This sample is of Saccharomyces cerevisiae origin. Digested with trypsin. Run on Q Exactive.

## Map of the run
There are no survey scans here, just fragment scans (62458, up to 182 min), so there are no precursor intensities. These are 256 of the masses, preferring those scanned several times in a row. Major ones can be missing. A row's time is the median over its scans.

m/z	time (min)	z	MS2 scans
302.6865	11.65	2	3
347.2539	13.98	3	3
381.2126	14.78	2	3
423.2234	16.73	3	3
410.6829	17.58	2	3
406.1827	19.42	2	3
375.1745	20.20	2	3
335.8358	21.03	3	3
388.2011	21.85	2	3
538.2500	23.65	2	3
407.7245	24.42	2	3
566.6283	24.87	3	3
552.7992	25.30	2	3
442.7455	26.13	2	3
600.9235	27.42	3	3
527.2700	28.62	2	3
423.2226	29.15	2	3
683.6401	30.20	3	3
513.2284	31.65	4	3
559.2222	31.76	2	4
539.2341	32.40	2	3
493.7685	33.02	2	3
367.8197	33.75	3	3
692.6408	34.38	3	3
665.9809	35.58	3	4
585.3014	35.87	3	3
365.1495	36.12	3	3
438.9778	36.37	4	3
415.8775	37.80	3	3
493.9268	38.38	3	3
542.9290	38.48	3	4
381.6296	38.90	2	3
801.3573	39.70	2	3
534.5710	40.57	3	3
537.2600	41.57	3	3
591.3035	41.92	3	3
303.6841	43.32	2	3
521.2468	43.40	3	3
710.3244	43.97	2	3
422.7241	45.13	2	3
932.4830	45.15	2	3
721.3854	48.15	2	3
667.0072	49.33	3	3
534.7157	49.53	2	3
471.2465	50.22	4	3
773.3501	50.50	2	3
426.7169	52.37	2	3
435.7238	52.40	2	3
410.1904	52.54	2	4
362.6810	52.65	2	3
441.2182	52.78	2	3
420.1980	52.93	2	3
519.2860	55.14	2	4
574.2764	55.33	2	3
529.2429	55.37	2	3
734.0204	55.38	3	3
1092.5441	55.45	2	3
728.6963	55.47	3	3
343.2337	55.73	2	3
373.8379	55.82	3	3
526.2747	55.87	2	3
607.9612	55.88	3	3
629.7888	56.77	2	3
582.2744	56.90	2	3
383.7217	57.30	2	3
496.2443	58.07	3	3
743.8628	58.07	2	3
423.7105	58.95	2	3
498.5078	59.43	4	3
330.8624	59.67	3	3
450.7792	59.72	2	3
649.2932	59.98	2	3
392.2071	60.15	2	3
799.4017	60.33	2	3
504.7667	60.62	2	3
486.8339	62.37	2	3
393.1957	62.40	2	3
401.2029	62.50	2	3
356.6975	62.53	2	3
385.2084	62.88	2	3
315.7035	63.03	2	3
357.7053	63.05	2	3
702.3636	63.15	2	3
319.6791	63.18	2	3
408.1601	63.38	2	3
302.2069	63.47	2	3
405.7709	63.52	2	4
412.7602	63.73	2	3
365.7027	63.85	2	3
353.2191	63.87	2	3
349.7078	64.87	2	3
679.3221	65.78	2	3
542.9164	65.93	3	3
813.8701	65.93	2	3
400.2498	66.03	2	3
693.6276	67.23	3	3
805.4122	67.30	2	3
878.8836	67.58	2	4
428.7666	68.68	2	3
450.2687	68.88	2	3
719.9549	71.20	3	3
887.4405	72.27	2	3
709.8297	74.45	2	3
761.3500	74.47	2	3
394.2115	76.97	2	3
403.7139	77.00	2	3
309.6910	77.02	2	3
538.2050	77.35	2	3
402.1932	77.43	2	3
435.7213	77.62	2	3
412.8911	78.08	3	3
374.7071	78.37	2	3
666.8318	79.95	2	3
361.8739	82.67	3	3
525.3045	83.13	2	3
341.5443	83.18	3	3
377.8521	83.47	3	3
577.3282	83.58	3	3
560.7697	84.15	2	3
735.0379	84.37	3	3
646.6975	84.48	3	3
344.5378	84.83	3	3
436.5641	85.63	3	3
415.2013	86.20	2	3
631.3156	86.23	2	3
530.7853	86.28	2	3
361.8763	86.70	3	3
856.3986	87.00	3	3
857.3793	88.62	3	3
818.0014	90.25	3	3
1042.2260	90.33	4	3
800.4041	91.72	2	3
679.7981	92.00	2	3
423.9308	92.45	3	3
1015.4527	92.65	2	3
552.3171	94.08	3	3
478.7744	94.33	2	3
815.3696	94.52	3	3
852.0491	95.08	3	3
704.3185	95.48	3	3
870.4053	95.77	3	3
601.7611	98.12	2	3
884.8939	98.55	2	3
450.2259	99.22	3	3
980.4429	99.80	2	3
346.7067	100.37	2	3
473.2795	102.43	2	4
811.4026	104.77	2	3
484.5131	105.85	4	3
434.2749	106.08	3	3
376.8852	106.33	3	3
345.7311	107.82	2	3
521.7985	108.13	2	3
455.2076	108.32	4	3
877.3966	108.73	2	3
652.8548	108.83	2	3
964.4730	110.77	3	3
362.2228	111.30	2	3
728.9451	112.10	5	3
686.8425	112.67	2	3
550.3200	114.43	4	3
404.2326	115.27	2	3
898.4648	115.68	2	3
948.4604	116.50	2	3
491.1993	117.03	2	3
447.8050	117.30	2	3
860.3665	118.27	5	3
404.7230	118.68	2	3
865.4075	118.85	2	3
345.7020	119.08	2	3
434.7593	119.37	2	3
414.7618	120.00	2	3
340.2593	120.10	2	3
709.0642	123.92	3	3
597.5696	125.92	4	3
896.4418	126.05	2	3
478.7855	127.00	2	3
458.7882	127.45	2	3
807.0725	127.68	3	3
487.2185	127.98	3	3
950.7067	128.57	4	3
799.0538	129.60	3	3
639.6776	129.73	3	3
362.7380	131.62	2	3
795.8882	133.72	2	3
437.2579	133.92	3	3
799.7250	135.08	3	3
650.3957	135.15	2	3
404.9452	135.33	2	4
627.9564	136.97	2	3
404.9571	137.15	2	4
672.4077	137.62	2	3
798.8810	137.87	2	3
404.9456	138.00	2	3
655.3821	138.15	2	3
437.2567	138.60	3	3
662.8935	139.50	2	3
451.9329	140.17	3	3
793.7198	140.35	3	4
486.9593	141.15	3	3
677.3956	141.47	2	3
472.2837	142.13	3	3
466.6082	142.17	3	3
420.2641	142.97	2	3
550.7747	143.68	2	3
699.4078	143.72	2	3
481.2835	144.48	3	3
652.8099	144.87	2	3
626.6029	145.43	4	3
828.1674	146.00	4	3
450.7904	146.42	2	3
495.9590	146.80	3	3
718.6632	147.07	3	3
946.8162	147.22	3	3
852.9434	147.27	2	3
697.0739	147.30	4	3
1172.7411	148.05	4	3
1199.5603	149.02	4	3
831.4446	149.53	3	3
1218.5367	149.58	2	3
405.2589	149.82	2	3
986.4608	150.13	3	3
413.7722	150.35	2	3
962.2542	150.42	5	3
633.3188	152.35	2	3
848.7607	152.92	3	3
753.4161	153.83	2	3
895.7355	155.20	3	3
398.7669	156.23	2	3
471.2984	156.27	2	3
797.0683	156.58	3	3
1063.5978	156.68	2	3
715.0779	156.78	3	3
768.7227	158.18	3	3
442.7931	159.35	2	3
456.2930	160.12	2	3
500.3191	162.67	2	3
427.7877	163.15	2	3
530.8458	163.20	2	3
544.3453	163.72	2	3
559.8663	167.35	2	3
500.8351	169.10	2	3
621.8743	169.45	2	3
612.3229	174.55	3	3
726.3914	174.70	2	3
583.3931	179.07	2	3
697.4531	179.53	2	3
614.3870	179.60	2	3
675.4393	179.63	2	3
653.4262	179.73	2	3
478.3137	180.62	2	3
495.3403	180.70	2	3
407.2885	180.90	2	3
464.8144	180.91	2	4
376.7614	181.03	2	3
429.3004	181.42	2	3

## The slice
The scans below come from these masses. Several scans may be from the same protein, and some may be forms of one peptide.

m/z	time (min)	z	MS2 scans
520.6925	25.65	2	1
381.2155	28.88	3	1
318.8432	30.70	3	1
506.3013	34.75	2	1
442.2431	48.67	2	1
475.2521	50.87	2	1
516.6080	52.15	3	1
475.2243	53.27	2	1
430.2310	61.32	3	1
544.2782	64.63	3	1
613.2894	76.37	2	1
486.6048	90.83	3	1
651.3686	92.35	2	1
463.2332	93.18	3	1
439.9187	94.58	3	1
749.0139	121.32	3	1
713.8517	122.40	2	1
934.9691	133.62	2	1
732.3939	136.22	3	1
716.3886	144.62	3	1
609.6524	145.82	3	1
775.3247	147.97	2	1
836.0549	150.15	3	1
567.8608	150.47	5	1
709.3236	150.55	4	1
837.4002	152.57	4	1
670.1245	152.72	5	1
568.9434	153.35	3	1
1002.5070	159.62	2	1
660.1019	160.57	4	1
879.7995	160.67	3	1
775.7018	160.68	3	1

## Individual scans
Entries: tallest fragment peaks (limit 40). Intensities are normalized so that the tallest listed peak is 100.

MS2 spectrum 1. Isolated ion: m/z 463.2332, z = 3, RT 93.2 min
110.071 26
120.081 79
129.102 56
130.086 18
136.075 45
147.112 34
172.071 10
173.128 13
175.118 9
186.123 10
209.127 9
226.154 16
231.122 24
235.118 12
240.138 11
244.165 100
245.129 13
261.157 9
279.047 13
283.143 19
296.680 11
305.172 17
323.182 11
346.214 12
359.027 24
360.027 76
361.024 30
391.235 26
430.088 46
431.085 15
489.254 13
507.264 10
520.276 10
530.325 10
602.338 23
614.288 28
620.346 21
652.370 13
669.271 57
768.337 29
Sequences that fit:
  GKHPSIVC[Methylthio]EFPK (0.99)
Source protein: Elongator complex protein 1 (IKI3, Q06706)
Fragment annotation:
y_1 +K: 147.112
y_2 +P: 244.165
y_3 +F: 391.235
y_4 +E: 520.276
y_5 +C[Methylthio]: 669.271
y_6 +V: 768.337
b_2 +GK: 186.123
b_3 +H: 323.182
b_5 +PS: 507.264
b_6 +I: 620.346
y_1-H2O: 129.102
y_1-NH3: 130.086
y_2-H2O: 226.154
b_3-H2O: 305.172
b_5-H2O: 489.254
b_5-H2O(2+): 245.129
b_6-H2O: 602.338
int HP: 235.118
int C[Methylthio]E: 279.047
imm(H): 110.071
imm(F): 120.081

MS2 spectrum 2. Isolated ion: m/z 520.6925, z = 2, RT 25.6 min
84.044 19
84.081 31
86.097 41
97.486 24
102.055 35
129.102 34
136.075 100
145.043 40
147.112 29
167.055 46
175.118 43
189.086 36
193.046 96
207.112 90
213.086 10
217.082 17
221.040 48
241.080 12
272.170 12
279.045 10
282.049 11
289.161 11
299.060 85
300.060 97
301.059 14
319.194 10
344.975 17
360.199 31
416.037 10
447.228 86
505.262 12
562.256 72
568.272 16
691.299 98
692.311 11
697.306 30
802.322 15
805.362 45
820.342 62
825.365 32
Sequences that fit:
  AC[Methylthio]EEDSANR (0.99)
Source protein: rDNA transcriptional regulator POL5 (POL5, P39985)
Fragment annotation:
y_1 +R: 175.118
y_2 +N: 289.161
y_3 +A: 360.199
y_4 +S: 447.228
y_5 +D: 562.256
y_6 +E: 691.299
y_7 +E: 820.342
b_2 +AC[Methylthio]: 221.040
y_7-H2O: 802.322
a_2: 193.046
imm(E-H2O): 84.044
imm(E): 102.055

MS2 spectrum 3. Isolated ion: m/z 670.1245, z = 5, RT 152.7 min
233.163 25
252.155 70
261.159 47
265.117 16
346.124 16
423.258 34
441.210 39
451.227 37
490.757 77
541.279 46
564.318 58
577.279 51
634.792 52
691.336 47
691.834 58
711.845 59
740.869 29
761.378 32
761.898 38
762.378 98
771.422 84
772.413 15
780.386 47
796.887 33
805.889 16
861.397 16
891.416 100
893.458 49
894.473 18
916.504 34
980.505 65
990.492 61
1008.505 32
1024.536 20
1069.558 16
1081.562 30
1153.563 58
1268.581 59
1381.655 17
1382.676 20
Sequences that fit:
  ALEHLSEIDKDGNVSEEVIDYVESHDLYK (0.99)
Source protein: Elongator complex protein 1 (IKI3, Q06706)
Fragment annotation:
y_3 +LYK: 423.258
y_6 +SHD: 762.378
y_7 +E: 891.416
y_8 +V: 990.492
y_9 +Y: 1153.563
y_9(2+): 577.279
y_10 +D: 1268.581
y_10(2+): 634.792
y_11 +I: 1381.655
y_11(2+): 691.336
y_12(2+) +V: 740.869
b_4: 451.227
b_5 +L: 564.318
b_7 +SE: 780.386
b_8 +I: 893.458
b_9 +D: 1008.505
b_13(2+): 711.845
b_14(2+) +V: 761.378
y_13-NH3(2+): 796.887
y_14-NH3(2+): 861.397
a_9: 980.505
int SEE: 346.124
y_11(2+) M+1: 691.834

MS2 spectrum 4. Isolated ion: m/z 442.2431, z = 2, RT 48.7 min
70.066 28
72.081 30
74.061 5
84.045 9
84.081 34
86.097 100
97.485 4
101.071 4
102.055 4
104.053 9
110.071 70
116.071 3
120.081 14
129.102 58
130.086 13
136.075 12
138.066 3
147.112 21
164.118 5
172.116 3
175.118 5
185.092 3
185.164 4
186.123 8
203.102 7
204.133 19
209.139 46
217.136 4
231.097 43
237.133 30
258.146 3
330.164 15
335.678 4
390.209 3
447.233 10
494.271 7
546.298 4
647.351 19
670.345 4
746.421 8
Sequences that fit:
  HVTVGWGK (0.99)
Source protein: Elongator complex protein 1 (IKI3, Q06706)
Fragment annotation:
y_1 +K: 147.112
y_2 +G: 204.133
y_3 +W: 390.209
y_4 +G: 447.233
y_5 +V: 546.298
y_6 +T: 647.351
y_7 +V: 746.421
b_2 +HV: 237.133
b_5 +TVG: 494.271
y_1-H2O: 129.102
y_1-NH3: 130.086
y_2-H2O: 186.123
a_2: 209.139
int TVG: 258.146
imm(V): 72.081
imm(T): 74.061
imm(K-NH3): 84.081
imm(H): 110.071

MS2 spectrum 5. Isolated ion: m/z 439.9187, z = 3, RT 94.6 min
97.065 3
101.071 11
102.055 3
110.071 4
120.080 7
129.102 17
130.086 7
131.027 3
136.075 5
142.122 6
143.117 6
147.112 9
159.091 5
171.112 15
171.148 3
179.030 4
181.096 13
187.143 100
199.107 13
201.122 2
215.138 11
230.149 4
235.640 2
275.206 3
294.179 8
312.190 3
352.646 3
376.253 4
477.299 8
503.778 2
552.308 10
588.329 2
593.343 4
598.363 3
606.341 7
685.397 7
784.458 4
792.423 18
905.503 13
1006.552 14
Sequences that fit:
  TIPTLWETTKK (0.99)
Source protein: Probable mannosyltransferase KTR3 (KTR3, P38130)
Fragment annotation:
y_1 +K: 147.112
y_2 +K: 275.206
y_3 +T: 376.253
y_4 +T: 477.299
y_5 +E: 606.341
y_6 +W: 792.423
y_7 +L: 905.503
y_8 +T: 1006.552
y_8(2+): 503.778
y_9(2+) +P: 552.308
b_2 +TI: 215.138
b_3 +P: 312.190
y_1-H2O: 129.102
y_1-NH3: 130.086
y_4-H2O(2+): 230.149
y_5-H2O: 588.329
b_3-H2O: 294.179
a_2: 187.143
int PT-CO: 171.112
int PT-H2O: 181.096
int PT: 199.107
imm(E): 102.055
imm(W): 159.091

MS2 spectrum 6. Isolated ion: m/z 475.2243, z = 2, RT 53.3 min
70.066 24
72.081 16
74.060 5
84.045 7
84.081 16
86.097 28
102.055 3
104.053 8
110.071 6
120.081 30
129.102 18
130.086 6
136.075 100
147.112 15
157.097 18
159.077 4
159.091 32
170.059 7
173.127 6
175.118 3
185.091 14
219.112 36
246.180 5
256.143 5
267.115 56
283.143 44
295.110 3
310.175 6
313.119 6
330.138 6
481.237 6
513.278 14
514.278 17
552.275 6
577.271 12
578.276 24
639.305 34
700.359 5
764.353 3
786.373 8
Sequences that fit:
  YFSAGNYK (0.99)
Source protein: Probable mannosyltransferase KTR3 (KTR3, P38130)
Fragment annotation:
y_1 +K: 147.112
y_2 +Y: 310.175
y_4 +GN: 481.237
y_5 +A: 552.275
y_6 +S: 639.305
y_7 +F: 786.373
y_1-H2O: 129.102
y_1-NH3: 130.086
a_2: 283.143
int SAGN: 330.138
imm(K-NH3): 84.081
imm(F): 120.081
imm(Y): 136.075

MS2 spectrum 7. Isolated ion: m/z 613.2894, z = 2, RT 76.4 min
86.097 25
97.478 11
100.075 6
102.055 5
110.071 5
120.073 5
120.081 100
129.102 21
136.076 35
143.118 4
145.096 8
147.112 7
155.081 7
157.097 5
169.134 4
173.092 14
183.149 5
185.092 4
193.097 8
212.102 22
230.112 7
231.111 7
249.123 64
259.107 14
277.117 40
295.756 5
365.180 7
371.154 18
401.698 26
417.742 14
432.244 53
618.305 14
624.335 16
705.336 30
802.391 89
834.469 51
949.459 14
Sequences that fit:
  EFFPSGEPSTK (0.99)
Source protein: Damage-control phosphatase YMR027W (YMR027W, Q04371)
Fragment annotation:
y_1 +K: 147.112
y_4 +PST: 432.244
y_6 +GE: 618.305
y_7 +S: 705.336
y_8 +P: 802.391
y_8(2+): 401.698
y_9 +F: 949.459
b_2 +EF: 277.117
y_1-H2O: 129.102
b_2-H2O: 259.107
a_1: 102.055
a_2: 249.123
int PS-CO: 157.097
int PS: 185.092
int PSGE: 371.154
imm(F): 120.081

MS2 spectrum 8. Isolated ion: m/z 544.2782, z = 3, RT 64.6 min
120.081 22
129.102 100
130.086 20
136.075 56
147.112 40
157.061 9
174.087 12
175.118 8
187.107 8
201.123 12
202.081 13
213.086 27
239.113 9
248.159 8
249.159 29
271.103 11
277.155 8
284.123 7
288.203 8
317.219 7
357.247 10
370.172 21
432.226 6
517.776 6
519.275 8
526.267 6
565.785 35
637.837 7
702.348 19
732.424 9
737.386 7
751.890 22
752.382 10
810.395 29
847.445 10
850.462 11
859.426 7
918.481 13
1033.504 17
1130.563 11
Sequences that fit:
  NSSVIPDAN[Deamidated]GGLKETK (0.98)
Source protein: rDNA transcriptional regulator POL5 (POL5, P39985)
Fragment annotation:
y_1 +K: 147.112
y_2 +T: 248.159
y_7: 732.424
y_8 +N[Deamidated]: 847.445
y_9 +A: 918.481
y_10 +D: 1033.504
y_11 +P: 1130.563
y_11(2+): 565.785
b_2 +NS: 202.081
y_1-H2O: 129.102
y_1-NH3: 130.086
b_3-H2O: 271.103
b_4-H2O: 370.172
a_2: 174.087
int PDA: 284.123

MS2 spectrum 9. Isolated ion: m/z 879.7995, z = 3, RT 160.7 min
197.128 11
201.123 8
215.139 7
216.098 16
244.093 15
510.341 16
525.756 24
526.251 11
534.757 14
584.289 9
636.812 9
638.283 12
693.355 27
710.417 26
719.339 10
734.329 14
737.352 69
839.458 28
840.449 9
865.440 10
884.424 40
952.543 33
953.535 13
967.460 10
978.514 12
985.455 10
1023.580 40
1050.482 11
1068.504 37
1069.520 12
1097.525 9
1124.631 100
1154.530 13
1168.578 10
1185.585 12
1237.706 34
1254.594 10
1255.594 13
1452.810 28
Sequences that fit:
  AAAHTADVFTTVSQITALEAEHLLK (0.99)
Source protein: Glycogen [starch] synthase isoform 1 (GSY1, P23337)
Fragment annotation:
y_4: 510.341
y_6 +AE: 710.417
y_7 +E: 839.458
y_8 +L: 952.543
y_9 +A: 1023.580
y_10 +T: 1124.631
y_11 +I: 1237.706
y_13 +SQ: 1452.810
b_7: 638.283
b_8 +V: 737.352
b_9 +F: 884.424
b_10 +T: 985.455
b_12 +TV: 1185.585
b_13(2+) +S: 636.812
b_8-H2O: 719.339
b_10-H2O: 967.460
b_11-H2O: 1068.504
b_11-H2O(2+): 534.757
b_12-H2O(2+): 584.289
b_13-H2O: 1254.594
int IT-H2O: 197.128
int TV: 201.123
int IT: 215.139
int SQ: 216.098
b_13-H2O M+1: 1255.594

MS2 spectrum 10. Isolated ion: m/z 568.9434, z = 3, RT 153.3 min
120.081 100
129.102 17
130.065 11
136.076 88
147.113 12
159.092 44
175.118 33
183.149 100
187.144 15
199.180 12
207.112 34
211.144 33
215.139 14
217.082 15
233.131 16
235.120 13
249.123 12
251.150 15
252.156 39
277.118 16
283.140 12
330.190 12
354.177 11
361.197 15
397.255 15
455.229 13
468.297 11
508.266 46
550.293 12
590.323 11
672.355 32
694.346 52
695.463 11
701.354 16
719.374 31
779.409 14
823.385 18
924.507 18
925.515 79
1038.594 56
Sequences that fit:
  HPLLEEYEWFWR (0.99)
Source protein: Probable mannosyltransferase KTR3 (KTR3, P38130)
Fragment annotation:
y_1 +R: 175.118
y_2 +W: 361.197
y_3 +F: 508.266
y_4 +W: 694.346
y_5 +E: 823.385
b_2 +HP: 235.120
b_5 +LLE: 590.323
b_6 +E: 719.374
b_3-H2O: 330.190
b_6-H2O: 701.354
int PL-CO: 183.149
int PL: 211.144
imm(F): 120.081
imm(Y): 136.076
imm(W): 159.092

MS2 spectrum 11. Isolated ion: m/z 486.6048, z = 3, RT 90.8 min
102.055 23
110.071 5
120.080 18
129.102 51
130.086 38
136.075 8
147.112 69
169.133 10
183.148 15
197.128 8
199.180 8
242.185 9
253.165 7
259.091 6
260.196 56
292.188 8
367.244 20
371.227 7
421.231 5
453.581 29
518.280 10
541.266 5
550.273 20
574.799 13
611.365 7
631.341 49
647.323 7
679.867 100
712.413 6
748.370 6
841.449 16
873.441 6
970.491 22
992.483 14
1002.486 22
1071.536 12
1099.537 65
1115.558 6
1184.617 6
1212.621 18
Sequences that fit:
  VPLRPFTEEEIK (0.99)
Source protein: Damage-control phosphatase YMR027W (YMR027W, Q04371)
Fragment annotation:
y_1 +K: 147.112
y_2 +I: 260.196
y_4 +EE: 518.280
y_5 +E: 647.323
y_6 +T: 748.370
y_8 +PF: 992.483
y_9(2+) +R: 574.799
y_10(2+) +L: 631.341
y_10(3+): 421.231
y_11(2+) +P: 679.867
y_11(3+): 453.581
b_2 +VP: 197.128
y_1-H2O: 129.102
y_1-NH3: 130.086
y_2-H2O: 242.185
y_3-H2O: 371.227
a_2: 169.133
int EE: 259.091
int PLR: 367.244
int PLRPF: 611.365
int PLRPFT: 712.413
imm(E): 102.055
imm(F): 120.080

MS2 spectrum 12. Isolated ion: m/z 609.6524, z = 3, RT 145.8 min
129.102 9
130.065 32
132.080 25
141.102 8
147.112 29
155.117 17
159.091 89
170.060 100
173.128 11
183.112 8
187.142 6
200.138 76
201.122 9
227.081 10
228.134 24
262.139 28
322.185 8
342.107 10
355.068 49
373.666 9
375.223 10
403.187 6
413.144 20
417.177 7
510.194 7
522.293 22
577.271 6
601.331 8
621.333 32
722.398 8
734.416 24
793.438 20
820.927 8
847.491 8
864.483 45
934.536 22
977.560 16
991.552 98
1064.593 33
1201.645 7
Sequences that fit:
  WGDAPVHSIAASLFLDK (0.99)
Source protein: Probable mannosyltransferase KTR3 (KTR3, P38130)
Fragment annotation:
y_1 +K: 147.112
y_2 +D: 262.139
y_3 +L: 375.223
y_4 +F: 522.293
y_6 +SL: 722.398
y_7 +A: 793.438
y_8 +A: 864.483
y_9 +I: 977.560
y_10 +S: 1064.593
y_11 +H: 1201.645
y_11(2+): 601.331
y_16(2+): 820.927
y_1-H2O: 129.102
imm(W): 159.091

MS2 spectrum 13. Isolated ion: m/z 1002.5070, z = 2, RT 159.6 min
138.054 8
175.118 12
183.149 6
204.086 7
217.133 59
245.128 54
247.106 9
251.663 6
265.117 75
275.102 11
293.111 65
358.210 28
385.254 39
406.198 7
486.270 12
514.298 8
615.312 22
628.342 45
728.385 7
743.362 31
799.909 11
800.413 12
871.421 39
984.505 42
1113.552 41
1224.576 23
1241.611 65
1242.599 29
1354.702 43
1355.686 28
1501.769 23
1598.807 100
Sequences that fit:
  EYLPFLQELQDNEPLR (0.99)
Source protein: Elongator complex protein 1 (IKI3, Q06706)
Fragment annotation:
y_1 +R: 175.118
y_3 +PL: 385.254
y_4 +E: 514.298
y_5 +N: 628.342
y_6 +D: 743.362
y_7 +Q: 871.421
y_8 +L: 984.505
y_9 +E: 1113.552
y_10 +Q: 1241.611
y_11 +L: 1354.702
y_12 +F: 1501.769
y_13 +P: 1598.807
y_13(2+): 799.909
b_2 +EY: 293.111
b_3 +L: 406.198
y_10-NH3: 1224.576
b_2-H2O: 275.102
a_2: 265.117
int PF-CO: 217.133
int PF: 245.128
int LPF: 358.210
int PFLQ: 486.270
int PFLQE: 615.312
y_13(2+) M+1: 800.413

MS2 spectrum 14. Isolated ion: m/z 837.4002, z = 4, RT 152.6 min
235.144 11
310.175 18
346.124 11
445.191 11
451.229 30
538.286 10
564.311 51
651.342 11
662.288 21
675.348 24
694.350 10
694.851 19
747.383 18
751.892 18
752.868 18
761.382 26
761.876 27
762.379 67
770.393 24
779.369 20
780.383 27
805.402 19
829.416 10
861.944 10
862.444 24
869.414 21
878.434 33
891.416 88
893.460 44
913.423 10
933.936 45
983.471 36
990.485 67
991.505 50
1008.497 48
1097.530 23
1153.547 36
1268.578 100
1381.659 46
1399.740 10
Same neutral mass as scan 3, in a different charge state and at about the same time. The peaks in common include scan 3's b_9, b_14(2+), y_6, y_7, y_8, y_9, y_10 and y_11.
Sequences that fit:
  ALEHLSEIDKDGNVSEEVIDYVESHDLYK (0.90)
Source protein: Elongator complex protein 1 (IKI3, Q06706)
Fragment annotation:
y_2 +YK: 310.175
y_4 +DL: 538.286
y_5 +H: 675.348
y_6 +S: 762.379
y_7 +E: 891.416
y_8 +V: 990.485
y_9 +Y: 1153.547
y_10 +D: 1268.578
y_11 +I: 1381.659
y_15(2+): 913.423
b_4: 451.229
b_5 +L: 564.311
b_6 +S: 651.342
b_7 +E: 780.383
b_8 +I: 893.460
b_9 +D: 1008.497
b_14(2+): 761.382
b_16(2+) +SE: 869.414
b_17(2+) +E: 933.936
b_18(2+) +V: 983.471
b_20(2+) +ID: 1097.530
b_14-NH3(2+): 752.868
int SEE: 346.124
int SEID: 445.191

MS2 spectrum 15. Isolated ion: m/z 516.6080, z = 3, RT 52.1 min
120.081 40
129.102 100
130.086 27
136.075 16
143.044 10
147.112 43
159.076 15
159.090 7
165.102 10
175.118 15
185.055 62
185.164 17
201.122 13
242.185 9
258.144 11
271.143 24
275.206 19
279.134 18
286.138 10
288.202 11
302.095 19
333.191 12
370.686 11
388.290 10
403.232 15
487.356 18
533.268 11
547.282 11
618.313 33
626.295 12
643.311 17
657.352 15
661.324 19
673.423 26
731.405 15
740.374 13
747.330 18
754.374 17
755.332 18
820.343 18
Sequences that fit:
  SN[Ammonia-loss]GTKFEQGEVIKK (0.70)
  another sequence or form (0.30)
Source protein: Damage-control phosphatase YMR027W (YMR027W, Q04371), if the peptide is right
Fragment annotation:
y_1 +K: 147.112
y_2 +K: 275.206
y_3 +I: 388.290
y_4 +V: 487.356
y_6 +GE: 673.423
b_2 +SN[Ammonia-loss]: 185.055
b_7: 747.330
y_1-H2O: 129.102
y_1-NH3: 130.086
int GEV: 286.138
int KFEQ: 533.268
imm(F): 120.081

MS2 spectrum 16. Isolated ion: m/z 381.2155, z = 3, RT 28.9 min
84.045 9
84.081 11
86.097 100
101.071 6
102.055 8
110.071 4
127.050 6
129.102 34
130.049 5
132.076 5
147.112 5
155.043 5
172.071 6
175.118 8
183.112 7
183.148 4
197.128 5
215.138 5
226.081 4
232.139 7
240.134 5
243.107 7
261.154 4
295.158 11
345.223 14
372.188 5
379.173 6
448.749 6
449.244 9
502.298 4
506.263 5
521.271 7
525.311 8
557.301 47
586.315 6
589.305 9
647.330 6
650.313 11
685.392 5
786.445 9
Sequences that fit:
  LNQTKPDAVR (0.99)
Source protein: Elongator complex protein 1 (IKI3, Q06706)
Fragment annotation:
y_1 +R: 175.118
y_3 +AV: 345.223
y_5 +PD: 557.301
y_6 +K: 685.392
y_7 +T: 786.445
y_8-H2O(2+): 448.749
y_8-NH3(2+): 449.244
y_9-NH3(2+): 506.263
int NQ: 243.107
imm(Q-NH3): 84.045
imm(K-NH3): 84.081
imm(L/I): 86.097
imm(Q): 101.071

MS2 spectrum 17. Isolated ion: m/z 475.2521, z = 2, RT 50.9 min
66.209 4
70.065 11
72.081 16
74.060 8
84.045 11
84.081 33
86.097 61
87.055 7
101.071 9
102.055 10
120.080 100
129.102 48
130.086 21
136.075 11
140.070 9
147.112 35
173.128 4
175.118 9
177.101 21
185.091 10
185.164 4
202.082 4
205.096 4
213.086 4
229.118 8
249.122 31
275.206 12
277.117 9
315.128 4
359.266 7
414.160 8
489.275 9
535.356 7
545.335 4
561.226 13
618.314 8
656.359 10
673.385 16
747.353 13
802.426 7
Sequences that fit:
  FEQGEVIK (0.99)
Source protein: Damage-control phosphatase YMR027W (YMR027W, Q04371)
Fragment annotation:
y_1 +K: 147.112
y_3 +VI: 359.266
y_6 +QGE: 673.385
y_7 +E: 802.426
b_2 +FE: 277.117
y_1-H2O: 129.102
y_1-NH3: 130.086
y_6-NH3: 656.359
a_2: 249.122
int EV: 229.118
int EQG: 315.128
imm(V): 72.081
imm(E-H2O): 84.045
imm(K-NH3): 84.081
imm(L/I): 86.097
imm(Q): 101.071
imm(E): 102.055
imm(F): 120.080

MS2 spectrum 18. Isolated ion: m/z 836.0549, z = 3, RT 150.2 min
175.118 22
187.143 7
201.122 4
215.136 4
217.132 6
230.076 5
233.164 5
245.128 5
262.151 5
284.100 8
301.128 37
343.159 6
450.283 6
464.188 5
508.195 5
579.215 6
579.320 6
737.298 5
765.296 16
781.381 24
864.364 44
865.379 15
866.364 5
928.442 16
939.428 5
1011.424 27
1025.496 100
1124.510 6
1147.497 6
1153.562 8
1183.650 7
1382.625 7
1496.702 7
Sequences that fit:
  YHYDWVFLNDQPFSDEFKR (0.99)
Source protein: Probable mannosyltransferase KTR3 (KTR3, P38130)
Fragment annotation:
y_1 +R: 175.118
y_3 +FK: 450.283
y_4 +E: 579.320
y_6 +SD: 781.381
y_7 +F: 928.442
y_8 +P: 1025.496
y_9 +Q: 1153.562
y_11 +ND: 1382.625
b_2 +YH: 301.128
b_3 +Y: 464.188
b_4 +D: 579.215
b_5 +W: 765.296
b_6 +V: 864.364
b_7 +F: 1011.424
b_8 +L: 1124.510
y_3-NH3(2+): 217.132
a_5: 737.298
int ND: 230.076
int PF: 245.128
int LND: 343.159

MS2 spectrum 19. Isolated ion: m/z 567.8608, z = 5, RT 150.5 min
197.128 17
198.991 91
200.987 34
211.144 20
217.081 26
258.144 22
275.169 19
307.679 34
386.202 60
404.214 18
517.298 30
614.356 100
Sequences that fit:
  SEIHFFDGLGFHHPDFTSC[Methylthio]PIEQK with an M+1 precursor (0.60)
  another sequence or form (0.40)
Source protein: Probable mannosyltransferase KTR3 (KTR3, P38130), if the peptide is right
Fragment annotation:
y_2 +QK: 275.169
y_3 +E: 404.214
y_4 +I: 517.298
y_5 +P: 614.356
y_5(2+): 307.679
b_2 +SE: 217.081
y_2-NH3: 258.144
y_3-H2O: 386.202
int PI: 211.144

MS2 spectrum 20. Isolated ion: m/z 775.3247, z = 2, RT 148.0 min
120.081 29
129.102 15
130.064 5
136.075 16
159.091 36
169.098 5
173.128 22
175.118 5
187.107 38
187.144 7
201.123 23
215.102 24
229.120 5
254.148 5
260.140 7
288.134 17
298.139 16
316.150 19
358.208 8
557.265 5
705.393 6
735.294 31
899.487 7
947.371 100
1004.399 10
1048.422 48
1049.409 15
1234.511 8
Sequences that fit:
  DVTWTPDYFC[Methylthio]TR (0.99)
Source protein: Probable mannosyltransferase KTR3 (KTR3, P38130)
Fragment annotation:
y_1 +R: 175.118
y_5: 735.294
y_7 +PD: 947.371
y_8 +T: 1048.422
y_9 +W: 1234.511
b_2 +DV: 215.102
b_3 +T: 316.150
b_3-H2O: 298.139
a_2: 187.107
int VT-CO: 173.128
int VT: 201.123
int TW-CO: 260.140
int TW: 288.134
imm(F): 120.081
imm(Y): 136.075
imm(W): 159.091

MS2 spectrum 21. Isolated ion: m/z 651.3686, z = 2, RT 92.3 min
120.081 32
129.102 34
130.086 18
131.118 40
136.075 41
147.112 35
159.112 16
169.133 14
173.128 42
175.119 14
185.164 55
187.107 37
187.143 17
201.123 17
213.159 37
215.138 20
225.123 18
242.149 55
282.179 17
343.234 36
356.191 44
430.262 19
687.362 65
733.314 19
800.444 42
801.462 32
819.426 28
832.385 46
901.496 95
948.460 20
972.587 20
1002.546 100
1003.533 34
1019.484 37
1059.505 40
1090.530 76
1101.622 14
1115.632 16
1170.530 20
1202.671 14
Sequences that fit:
  VSLTTIEQSPVK (0.99)
Source protein: ADIPOR-like receptor IZH4 (IZH4, Q99393)
Fragment annotation:
y_1 +K: 147.112
y_3 +PV: 343.234
y_4 +S: 430.262
y_6 +EQ: 687.362
y_7 +I: 800.444
y_8 +T: 901.496
y_9 +T: 1002.546
y_10 +L: 1115.632
y_11 +S: 1202.671
b_2 +VS: 187.107
y_1-H2O: 129.102
y_1-NH3: 130.086
b_3-H2O: 282.179
a_2: 159.112

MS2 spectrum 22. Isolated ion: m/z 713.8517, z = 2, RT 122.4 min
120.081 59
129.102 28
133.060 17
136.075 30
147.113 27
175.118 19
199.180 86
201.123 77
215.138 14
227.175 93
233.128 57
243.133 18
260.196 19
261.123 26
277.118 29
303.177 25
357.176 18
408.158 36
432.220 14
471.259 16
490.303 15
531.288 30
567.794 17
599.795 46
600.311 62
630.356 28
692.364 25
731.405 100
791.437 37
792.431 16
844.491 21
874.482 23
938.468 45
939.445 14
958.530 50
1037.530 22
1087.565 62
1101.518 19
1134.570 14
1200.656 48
Sequences that fit:
  DIPYM[Oxidation]VSDVMLK (0.99)
Source protein: Damage-control phosphatase YMR027W (YMR027W, Q04371)
Fragment annotation:
y_1 +K: 147.113
y_2 +L: 260.196
y_4 +VM: 490.303
y_6 +SD: 692.364
y_7 +V: 791.437
y_8 +M[Oxidation]: 938.468
y_10(2+) +PY: 599.795
y_1-H2O: 129.102
y_9-CH4SO: 1037.530
y_10-CH4SO(2+): 567.794
a_2: 201.123
int PYM[Oxidation]: 408.158
imm(Y): 136.075
Further peaks fit a co-eluting peptide: LLIENITVVEQR (2+), giving y_1 175.118, b_2 227.175, y_2 303.177, y_3 432.220, y_4 531.288, y_5 630.356, y_6 731.405, y_7 844.491, y_8 958.530, y_10 1200.656

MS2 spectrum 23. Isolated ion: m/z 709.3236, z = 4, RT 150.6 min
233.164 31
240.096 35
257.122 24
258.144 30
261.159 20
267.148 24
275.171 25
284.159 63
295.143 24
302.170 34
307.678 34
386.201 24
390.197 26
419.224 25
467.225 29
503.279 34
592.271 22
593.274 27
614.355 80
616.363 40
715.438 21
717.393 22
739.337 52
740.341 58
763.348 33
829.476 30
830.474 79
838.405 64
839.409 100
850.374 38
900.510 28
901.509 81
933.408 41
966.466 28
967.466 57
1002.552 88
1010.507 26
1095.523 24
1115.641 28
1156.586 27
Sequences that fit:
  SEIHFFDGLGFHHPDFTSC[Methylthio]PIEQK (0.90)
Source protein: Probable mannosyltransferase KTR3 (KTR3, P38130)
Fragment annotation:
y_2 +QK: 275.171
y_5 +PIE: 614.355
y_5(2+): 307.678
y_6 +C[Methylthio]: 763.348
y_7 +S: 850.374
b_4: 467.225
b_8: 933.408
y_2-NH3: 258.144
y_3-H2O: 386.201
a_3: 302.170

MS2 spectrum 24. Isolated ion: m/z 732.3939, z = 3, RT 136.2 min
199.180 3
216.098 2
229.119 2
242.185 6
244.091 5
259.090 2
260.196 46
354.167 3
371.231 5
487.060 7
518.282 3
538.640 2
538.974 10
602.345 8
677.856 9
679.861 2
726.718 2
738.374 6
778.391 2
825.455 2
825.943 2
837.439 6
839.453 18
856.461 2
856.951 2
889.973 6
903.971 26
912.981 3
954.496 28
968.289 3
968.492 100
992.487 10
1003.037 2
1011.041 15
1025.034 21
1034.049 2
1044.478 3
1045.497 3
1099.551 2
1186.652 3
Relative to scan 11, the neutral mass is about 737.37 Da heavier. Shared peaks include scan 11's y_2, y_4, y_8 and y_11(2+).
Sequences that fit:
  [Gln->pyro-Glu]-QEIIDRVPLRPFTEEEIK (0.90)
Source protein: Damage-control phosphatase YMR027W (YMR027W, Q04371)
Fragment annotation:
y_2 +IK: 260.196
y_4 +EE: 518.282
y_8: 992.487
y_11(2+) +PLR: 679.861
b_3 +[Gln->pyro-Glu]-QEI: 354.167
b_6 +IDR: 738.374
b_7 +V: 837.439
b_10(2+) +PLR: 602.345
b_14(2+): 839.453
b_15(2+) +E: 903.971
b_16(2+) +E: 968.492
b_17(2+) +I: 1025.034
y_2-H2O: 242.185
y_3-H2O: 371.231
y_14-NH3(2+): 856.461
y_15-NH3(2+): 912.981
y_17-NH3(2+): 1034.049
b_10-NH3: 1186.652
p-NH3(3+): 726.718
int ID: 229.119
int EE: 259.090

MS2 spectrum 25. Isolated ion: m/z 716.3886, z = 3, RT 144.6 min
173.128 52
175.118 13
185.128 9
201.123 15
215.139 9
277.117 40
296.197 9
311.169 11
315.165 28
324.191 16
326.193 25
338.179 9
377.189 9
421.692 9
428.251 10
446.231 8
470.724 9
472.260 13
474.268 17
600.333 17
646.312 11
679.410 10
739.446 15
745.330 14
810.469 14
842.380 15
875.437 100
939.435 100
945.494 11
Sequences that fit:
  TVNITPLALANVPPPM[Oxidation]YYR with an M+1 precursor (0.95)
Source protein: Elongator complex protein 1 (IKI3, Q06706)
Fragment annotation:
y_1 +R: 175.118
y_2 +Y: 338.179
y_5 +PM[Oxidation]Y: 745.330
y_6 +P: 842.380
y_6(2+): 421.692
y_7 +P: 939.435
b_2 +TV: 201.123
b_3 +N: 315.165
b_4 +I: 428.251
b_8: 810.469
y_7-CH4SO: 875.437
a_2: 173.128
int LA: 185.128
int IT: 215.139
int NVP: 311.169

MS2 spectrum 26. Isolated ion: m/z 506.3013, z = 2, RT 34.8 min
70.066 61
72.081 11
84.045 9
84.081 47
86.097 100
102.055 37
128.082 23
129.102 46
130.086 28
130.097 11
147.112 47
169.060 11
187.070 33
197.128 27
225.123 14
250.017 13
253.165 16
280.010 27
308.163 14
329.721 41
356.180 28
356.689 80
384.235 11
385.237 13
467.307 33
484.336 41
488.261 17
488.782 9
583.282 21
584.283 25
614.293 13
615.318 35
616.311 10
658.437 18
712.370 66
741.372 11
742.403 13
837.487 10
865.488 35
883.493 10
Sequences that fit: unknown

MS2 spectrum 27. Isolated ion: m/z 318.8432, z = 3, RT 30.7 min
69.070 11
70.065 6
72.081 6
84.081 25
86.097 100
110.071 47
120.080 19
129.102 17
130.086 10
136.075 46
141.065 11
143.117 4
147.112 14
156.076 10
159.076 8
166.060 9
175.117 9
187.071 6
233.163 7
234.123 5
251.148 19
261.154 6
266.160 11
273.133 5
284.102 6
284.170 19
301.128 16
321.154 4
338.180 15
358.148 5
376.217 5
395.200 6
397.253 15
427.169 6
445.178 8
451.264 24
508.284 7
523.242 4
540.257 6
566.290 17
Sequences that fit:
  YHGSILHK (0.99)
Source protein: Damage-control phosphatase YMR027W (YMR027W, Q04371)
Fragment annotation:
y_1 +K: 147.112
y_2 +H: 284.170
y_3 +L: 397.253
b_2 +YH: 301.128
b_3 +G: 358.148
b_4 +S: 445.178
y_1-H2O: 129.102
y_1-NH3: 130.086
y_2-H2O: 266.160
b_4-H2O: 427.169
b_5-H2O: 540.257
a_2: 273.133
int LH: 251.148
int HGSI: 395.200
int SILH: 451.264
imm(K-NH3): 84.081
imm(L/I): 86.097
imm(H): 110.071
imm(Y): 136.075

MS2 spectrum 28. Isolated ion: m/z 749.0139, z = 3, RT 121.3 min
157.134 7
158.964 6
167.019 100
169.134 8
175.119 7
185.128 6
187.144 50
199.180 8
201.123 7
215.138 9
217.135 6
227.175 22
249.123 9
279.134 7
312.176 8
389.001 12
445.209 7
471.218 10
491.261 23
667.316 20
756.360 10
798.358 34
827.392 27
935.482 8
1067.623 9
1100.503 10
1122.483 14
Sequences that fit:
  HLSSNQMYTDAAVAYEM[Oxidation]LGK (0.60)
  another sequence or form (0.40)
Source protein: Elongator complex protein 1 (IKI3, Q06706), if the peptide is right
Fragment annotation:
y_6: 756.360
y_7 +A: 827.392
b_6: 667.316
b_7 +M: 798.358

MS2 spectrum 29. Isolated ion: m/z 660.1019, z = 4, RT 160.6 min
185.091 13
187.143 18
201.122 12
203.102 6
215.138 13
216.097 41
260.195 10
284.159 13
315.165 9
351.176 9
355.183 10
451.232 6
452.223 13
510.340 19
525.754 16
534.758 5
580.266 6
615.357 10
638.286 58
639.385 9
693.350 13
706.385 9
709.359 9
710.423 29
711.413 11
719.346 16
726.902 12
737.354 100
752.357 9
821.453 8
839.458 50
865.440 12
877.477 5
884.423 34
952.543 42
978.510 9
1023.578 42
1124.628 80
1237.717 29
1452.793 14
The same neutral mass as scan 9, in a different charge state and at about the same time. Shared peaks include that scan's y_4, y_6, y_7, y_8, y_9, y_10, y_11 and y_13.
Sequences that fit:
  AAAHTADVFTTVSQITALEAEHLLK (0.99)
Source protein: Glycogen [starch] synthase isoform 1 (GSY1, P23337)
Fragment annotation:
y_2 +LK: 260.195
y_3(2+) +L: 187.143
y_4 +H: 510.340
y_5 +E: 639.385
y_6 +A: 710.423
y_7 +E: 839.458
y_8 +L: 952.543
y_9 +A: 1023.578
y_10 +T: 1124.628
y_11 +I: 1237.717
y_13 +SQ: 1452.793
y_13(2+): 726.902
y_16(2+) +TTV: 877.477
b_4: 351.176
b_5 +T: 452.223
b_7 +AD: 638.286
b_8 +V: 737.354
b_9 +F: 884.423
y_7-H2O: 821.453
b_8-H2O: 719.346
b_11-H2O(2+): 534.758
a_8: 709.359
int TT-H2O: 185.091
int TV: 201.122
int TT: 203.102
int IT: 215.138
int SQ: 216.097
int VSQ: 315.165

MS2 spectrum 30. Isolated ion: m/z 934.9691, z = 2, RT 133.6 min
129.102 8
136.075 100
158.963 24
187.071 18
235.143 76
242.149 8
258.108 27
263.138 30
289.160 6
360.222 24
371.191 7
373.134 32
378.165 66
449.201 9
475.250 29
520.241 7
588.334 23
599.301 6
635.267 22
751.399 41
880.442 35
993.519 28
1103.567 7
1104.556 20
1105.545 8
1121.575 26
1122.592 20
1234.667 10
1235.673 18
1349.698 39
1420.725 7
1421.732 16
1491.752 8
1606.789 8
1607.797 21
Sequences that fit:
  YVDAADIQLEYLDNVK (0.99)
Source protein: Elongator complex protein 1 (IKI3, Q06706)
Fragment annotation:
y_3 +NVK: 360.222
y_4 +D: 475.250
y_5 +L: 588.334
y_6 +Y: 751.399
y_7 +E: 880.442
y_8 +L: 993.519
y_9 +Q: 1121.575
y_10 +I: 1234.667
y_11 +D: 1349.698
y_12 +A: 1420.725
y_13 +A: 1491.752
y_14 +D: 1606.789
b_2 +YV: 263.138
b_3 +D: 378.165
b_4 +A: 449.201
b_5 +A: 520.241
b_6 +D: 635.267
y_1-H2O: 129.102
y_9-H2O: 1103.567
y_9-NH3: 1104.556
a_2: 235.143
int DA: 187.071
int IQ: 242.149
int DAA: 258.108
int QLE: 371.191
int DAAD: 373.134
imm(Y): 136.075

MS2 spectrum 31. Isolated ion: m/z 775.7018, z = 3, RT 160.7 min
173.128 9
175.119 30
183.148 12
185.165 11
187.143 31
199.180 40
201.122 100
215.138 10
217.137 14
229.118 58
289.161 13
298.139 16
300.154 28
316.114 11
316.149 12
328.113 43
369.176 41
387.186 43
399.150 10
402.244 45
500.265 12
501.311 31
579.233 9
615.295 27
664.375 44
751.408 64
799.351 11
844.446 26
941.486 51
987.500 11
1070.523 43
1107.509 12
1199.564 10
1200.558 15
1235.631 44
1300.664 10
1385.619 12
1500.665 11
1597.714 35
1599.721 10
Sequences that fit:
  DLSALDLPDDAEEW[Trp->Kynurenin]SYVLNR (0.90)
Source protein: rDNA transcriptional regulator POL5 (POL5, P39985)
Fragment annotation:
y_1 +R: 175.119
y_2 +N: 289.161
y_3 +L: 402.244
y_4 +V: 501.311
y_5 +Y: 664.375
y_6 +S: 751.408
y_7 +W[Trp->Kynurenin]: 941.486
y_8 +E: 1070.523
y_9 +E: 1199.564
y_11 +DA: 1385.619
y_12 +D: 1500.665
y_13 +P: 1597.714
y_13(2+): 799.351
b_2 +DL: 229.118
b_3 +S: 316.149
b_4 +A: 387.186
b_5 +L: 500.265
b_6 +D: 615.295
b_3-H2O: 298.139
b_4-H2O: 369.176
a_2: 201.122
int ALD: 300.154
int DAE: 316.114
int PDD: 328.113
int PDDA: 399.150
y_9 M+1: 1200.558

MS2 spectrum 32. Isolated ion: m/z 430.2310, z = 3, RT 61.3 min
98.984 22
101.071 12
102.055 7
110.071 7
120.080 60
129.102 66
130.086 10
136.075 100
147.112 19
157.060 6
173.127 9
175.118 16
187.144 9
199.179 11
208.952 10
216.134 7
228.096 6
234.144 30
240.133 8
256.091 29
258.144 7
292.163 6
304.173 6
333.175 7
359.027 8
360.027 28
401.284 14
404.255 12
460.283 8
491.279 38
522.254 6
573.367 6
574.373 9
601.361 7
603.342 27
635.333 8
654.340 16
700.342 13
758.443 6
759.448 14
Sequences that fit:
  YKETLYSGISK (0.99)
Source protein: Elongator complex protein 1 (IKI3, Q06706)
Fragment annotation:
y_1 +K: 147.112
y_2 +S: 234.144
y_5 +SGI: 491.279
y_6 +Y: 654.340
y_9(3+) +ETL: 333.175
b_2 +YK: 292.163
b_4 +ET: 522.254
b_5 +L: 635.333
y_1-H2O: 129.102
y_1-NH3: 130.086
y_2-H2O: 216.134
int SGI-H2O: 240.133
int SGI: 258.144
imm(E): 102.055
imm(Y): 136.075

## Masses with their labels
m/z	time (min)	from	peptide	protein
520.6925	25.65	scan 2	AC[Methylthio]EEDSANR	POL5
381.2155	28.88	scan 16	LNQTKPDAVR	IKI3
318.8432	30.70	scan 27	YHGSILHK	YMR027W
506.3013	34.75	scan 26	unassigned	-
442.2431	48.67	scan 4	HVTVGWGK	IKI3
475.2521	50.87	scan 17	FEQGEVIK	YMR027W
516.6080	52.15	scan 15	SN[Ammonia-loss]GTKFEQGEVIKK (uncertain)	YMR027W, if the peptide is right
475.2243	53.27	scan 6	YFSAGNYK	KTR3
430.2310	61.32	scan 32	YKETLYSGISK	IKI3
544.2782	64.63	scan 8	NSSVIPDAN[Deamidated]GGLKETK	POL5
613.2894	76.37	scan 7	EFFPSGEPSTK	YMR027W
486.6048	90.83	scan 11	VPLRPFTEEEIK	YMR027W
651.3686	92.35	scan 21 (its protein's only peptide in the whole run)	VSLTTIEQSPVK	IZH4 (rests on one peptide)
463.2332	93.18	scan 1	GKHPSIVC[Methylthio]EFPK	IKI3
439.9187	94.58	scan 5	TIPTLWETTKK	KTR3
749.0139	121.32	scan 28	HLSSNQMYTDAAVAYEM[Oxidation]LGK (uncertain)	IKI3, if the peptide is right
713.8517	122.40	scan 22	DIPYM[Oxidation]VSDVMLK	YMR027W
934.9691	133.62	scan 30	YVDAADIQLEYLDNVK	IKI3
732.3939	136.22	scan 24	[Gln->pyro-Glu]-QEIIDRVPLRPFTEEEIK	YMR027W
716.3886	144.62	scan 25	TVNITPLALANVPPPM[Oxidation]YYR with an M+1 precursor	IKI3
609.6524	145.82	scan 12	WGDAPVHSIAASLFLDK	KTR3
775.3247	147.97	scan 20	DVTWTPDYFC[Methylthio]TR	KTR3
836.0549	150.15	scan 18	YHYDWVFLNDQPFSDEFKR	KTR3
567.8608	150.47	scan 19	SEIHFFDGLGFHHPDFTSC[Methylthio]PIEQK with an M+1 precursor (uncertain)	KTR3, if the peptide is right
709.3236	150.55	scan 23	SEIHFFDGLGFHHPDFTSC[Methylthio]PIEQK	KTR3
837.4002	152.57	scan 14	ALEHLSEIDKDGNVSEEVIDYVESHDLYK	IKI3
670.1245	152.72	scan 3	ALEHLSEIDKDGNVSEEVIDYVESHDLYK	IKI3
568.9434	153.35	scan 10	HPLLEEYEWFWR	KTR3
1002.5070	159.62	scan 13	EYLPFLQELQDNEPLR	IKI3
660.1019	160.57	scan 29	AAAHTADVFTTVSQITALEAEHLLK	GSY1
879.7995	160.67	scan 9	AAAHTADVFTTVSQITALEAEHLLK	GSY1
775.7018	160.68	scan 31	DLSALDLPDDAEEW[Trp->Kynurenin]SYVLNR	POL5

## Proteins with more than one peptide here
- Scans 1, 3, 4, 13, 14, 16, 25, 30 and 32: 8 peptides of Elongator complex protein 1 (IKI3, Q06706). These scans cover residues 191-198, 449-467, 509-520, 817-827, 950-965, 980-1008, 1096-1111 and 1266-1275 of its 1349 residues. Scan 28 may belong here too.
- Scans 2, 8 and 31: 3 peptides of rDNA transcriptional regulator POL5 (POL5, P39985). These scans cover residues 31-50, 262-277 and 406-414 of its 1022 residues.
- Scans 5, 6, 10, 12, 18, 20 and 23: 7 peptides of Probable mannosyltransferase KTR3 (KTR3, P38130). These scans cover residues 117-135, 200-211, 249-259, 325-365, 379-390 and 392-399 of its 404 residues. Scan 19 may belong here too.
- Scans 7, 11, 17, 22, 24 and 27: 6 peptides of Damage-control phosphatase YMR027W (YMR027W, Q04371). These scans cover residues 49-56, 64-81, 285-296, 309-319 and 364-371 of its 470 residues. Scan 15 may belong here too.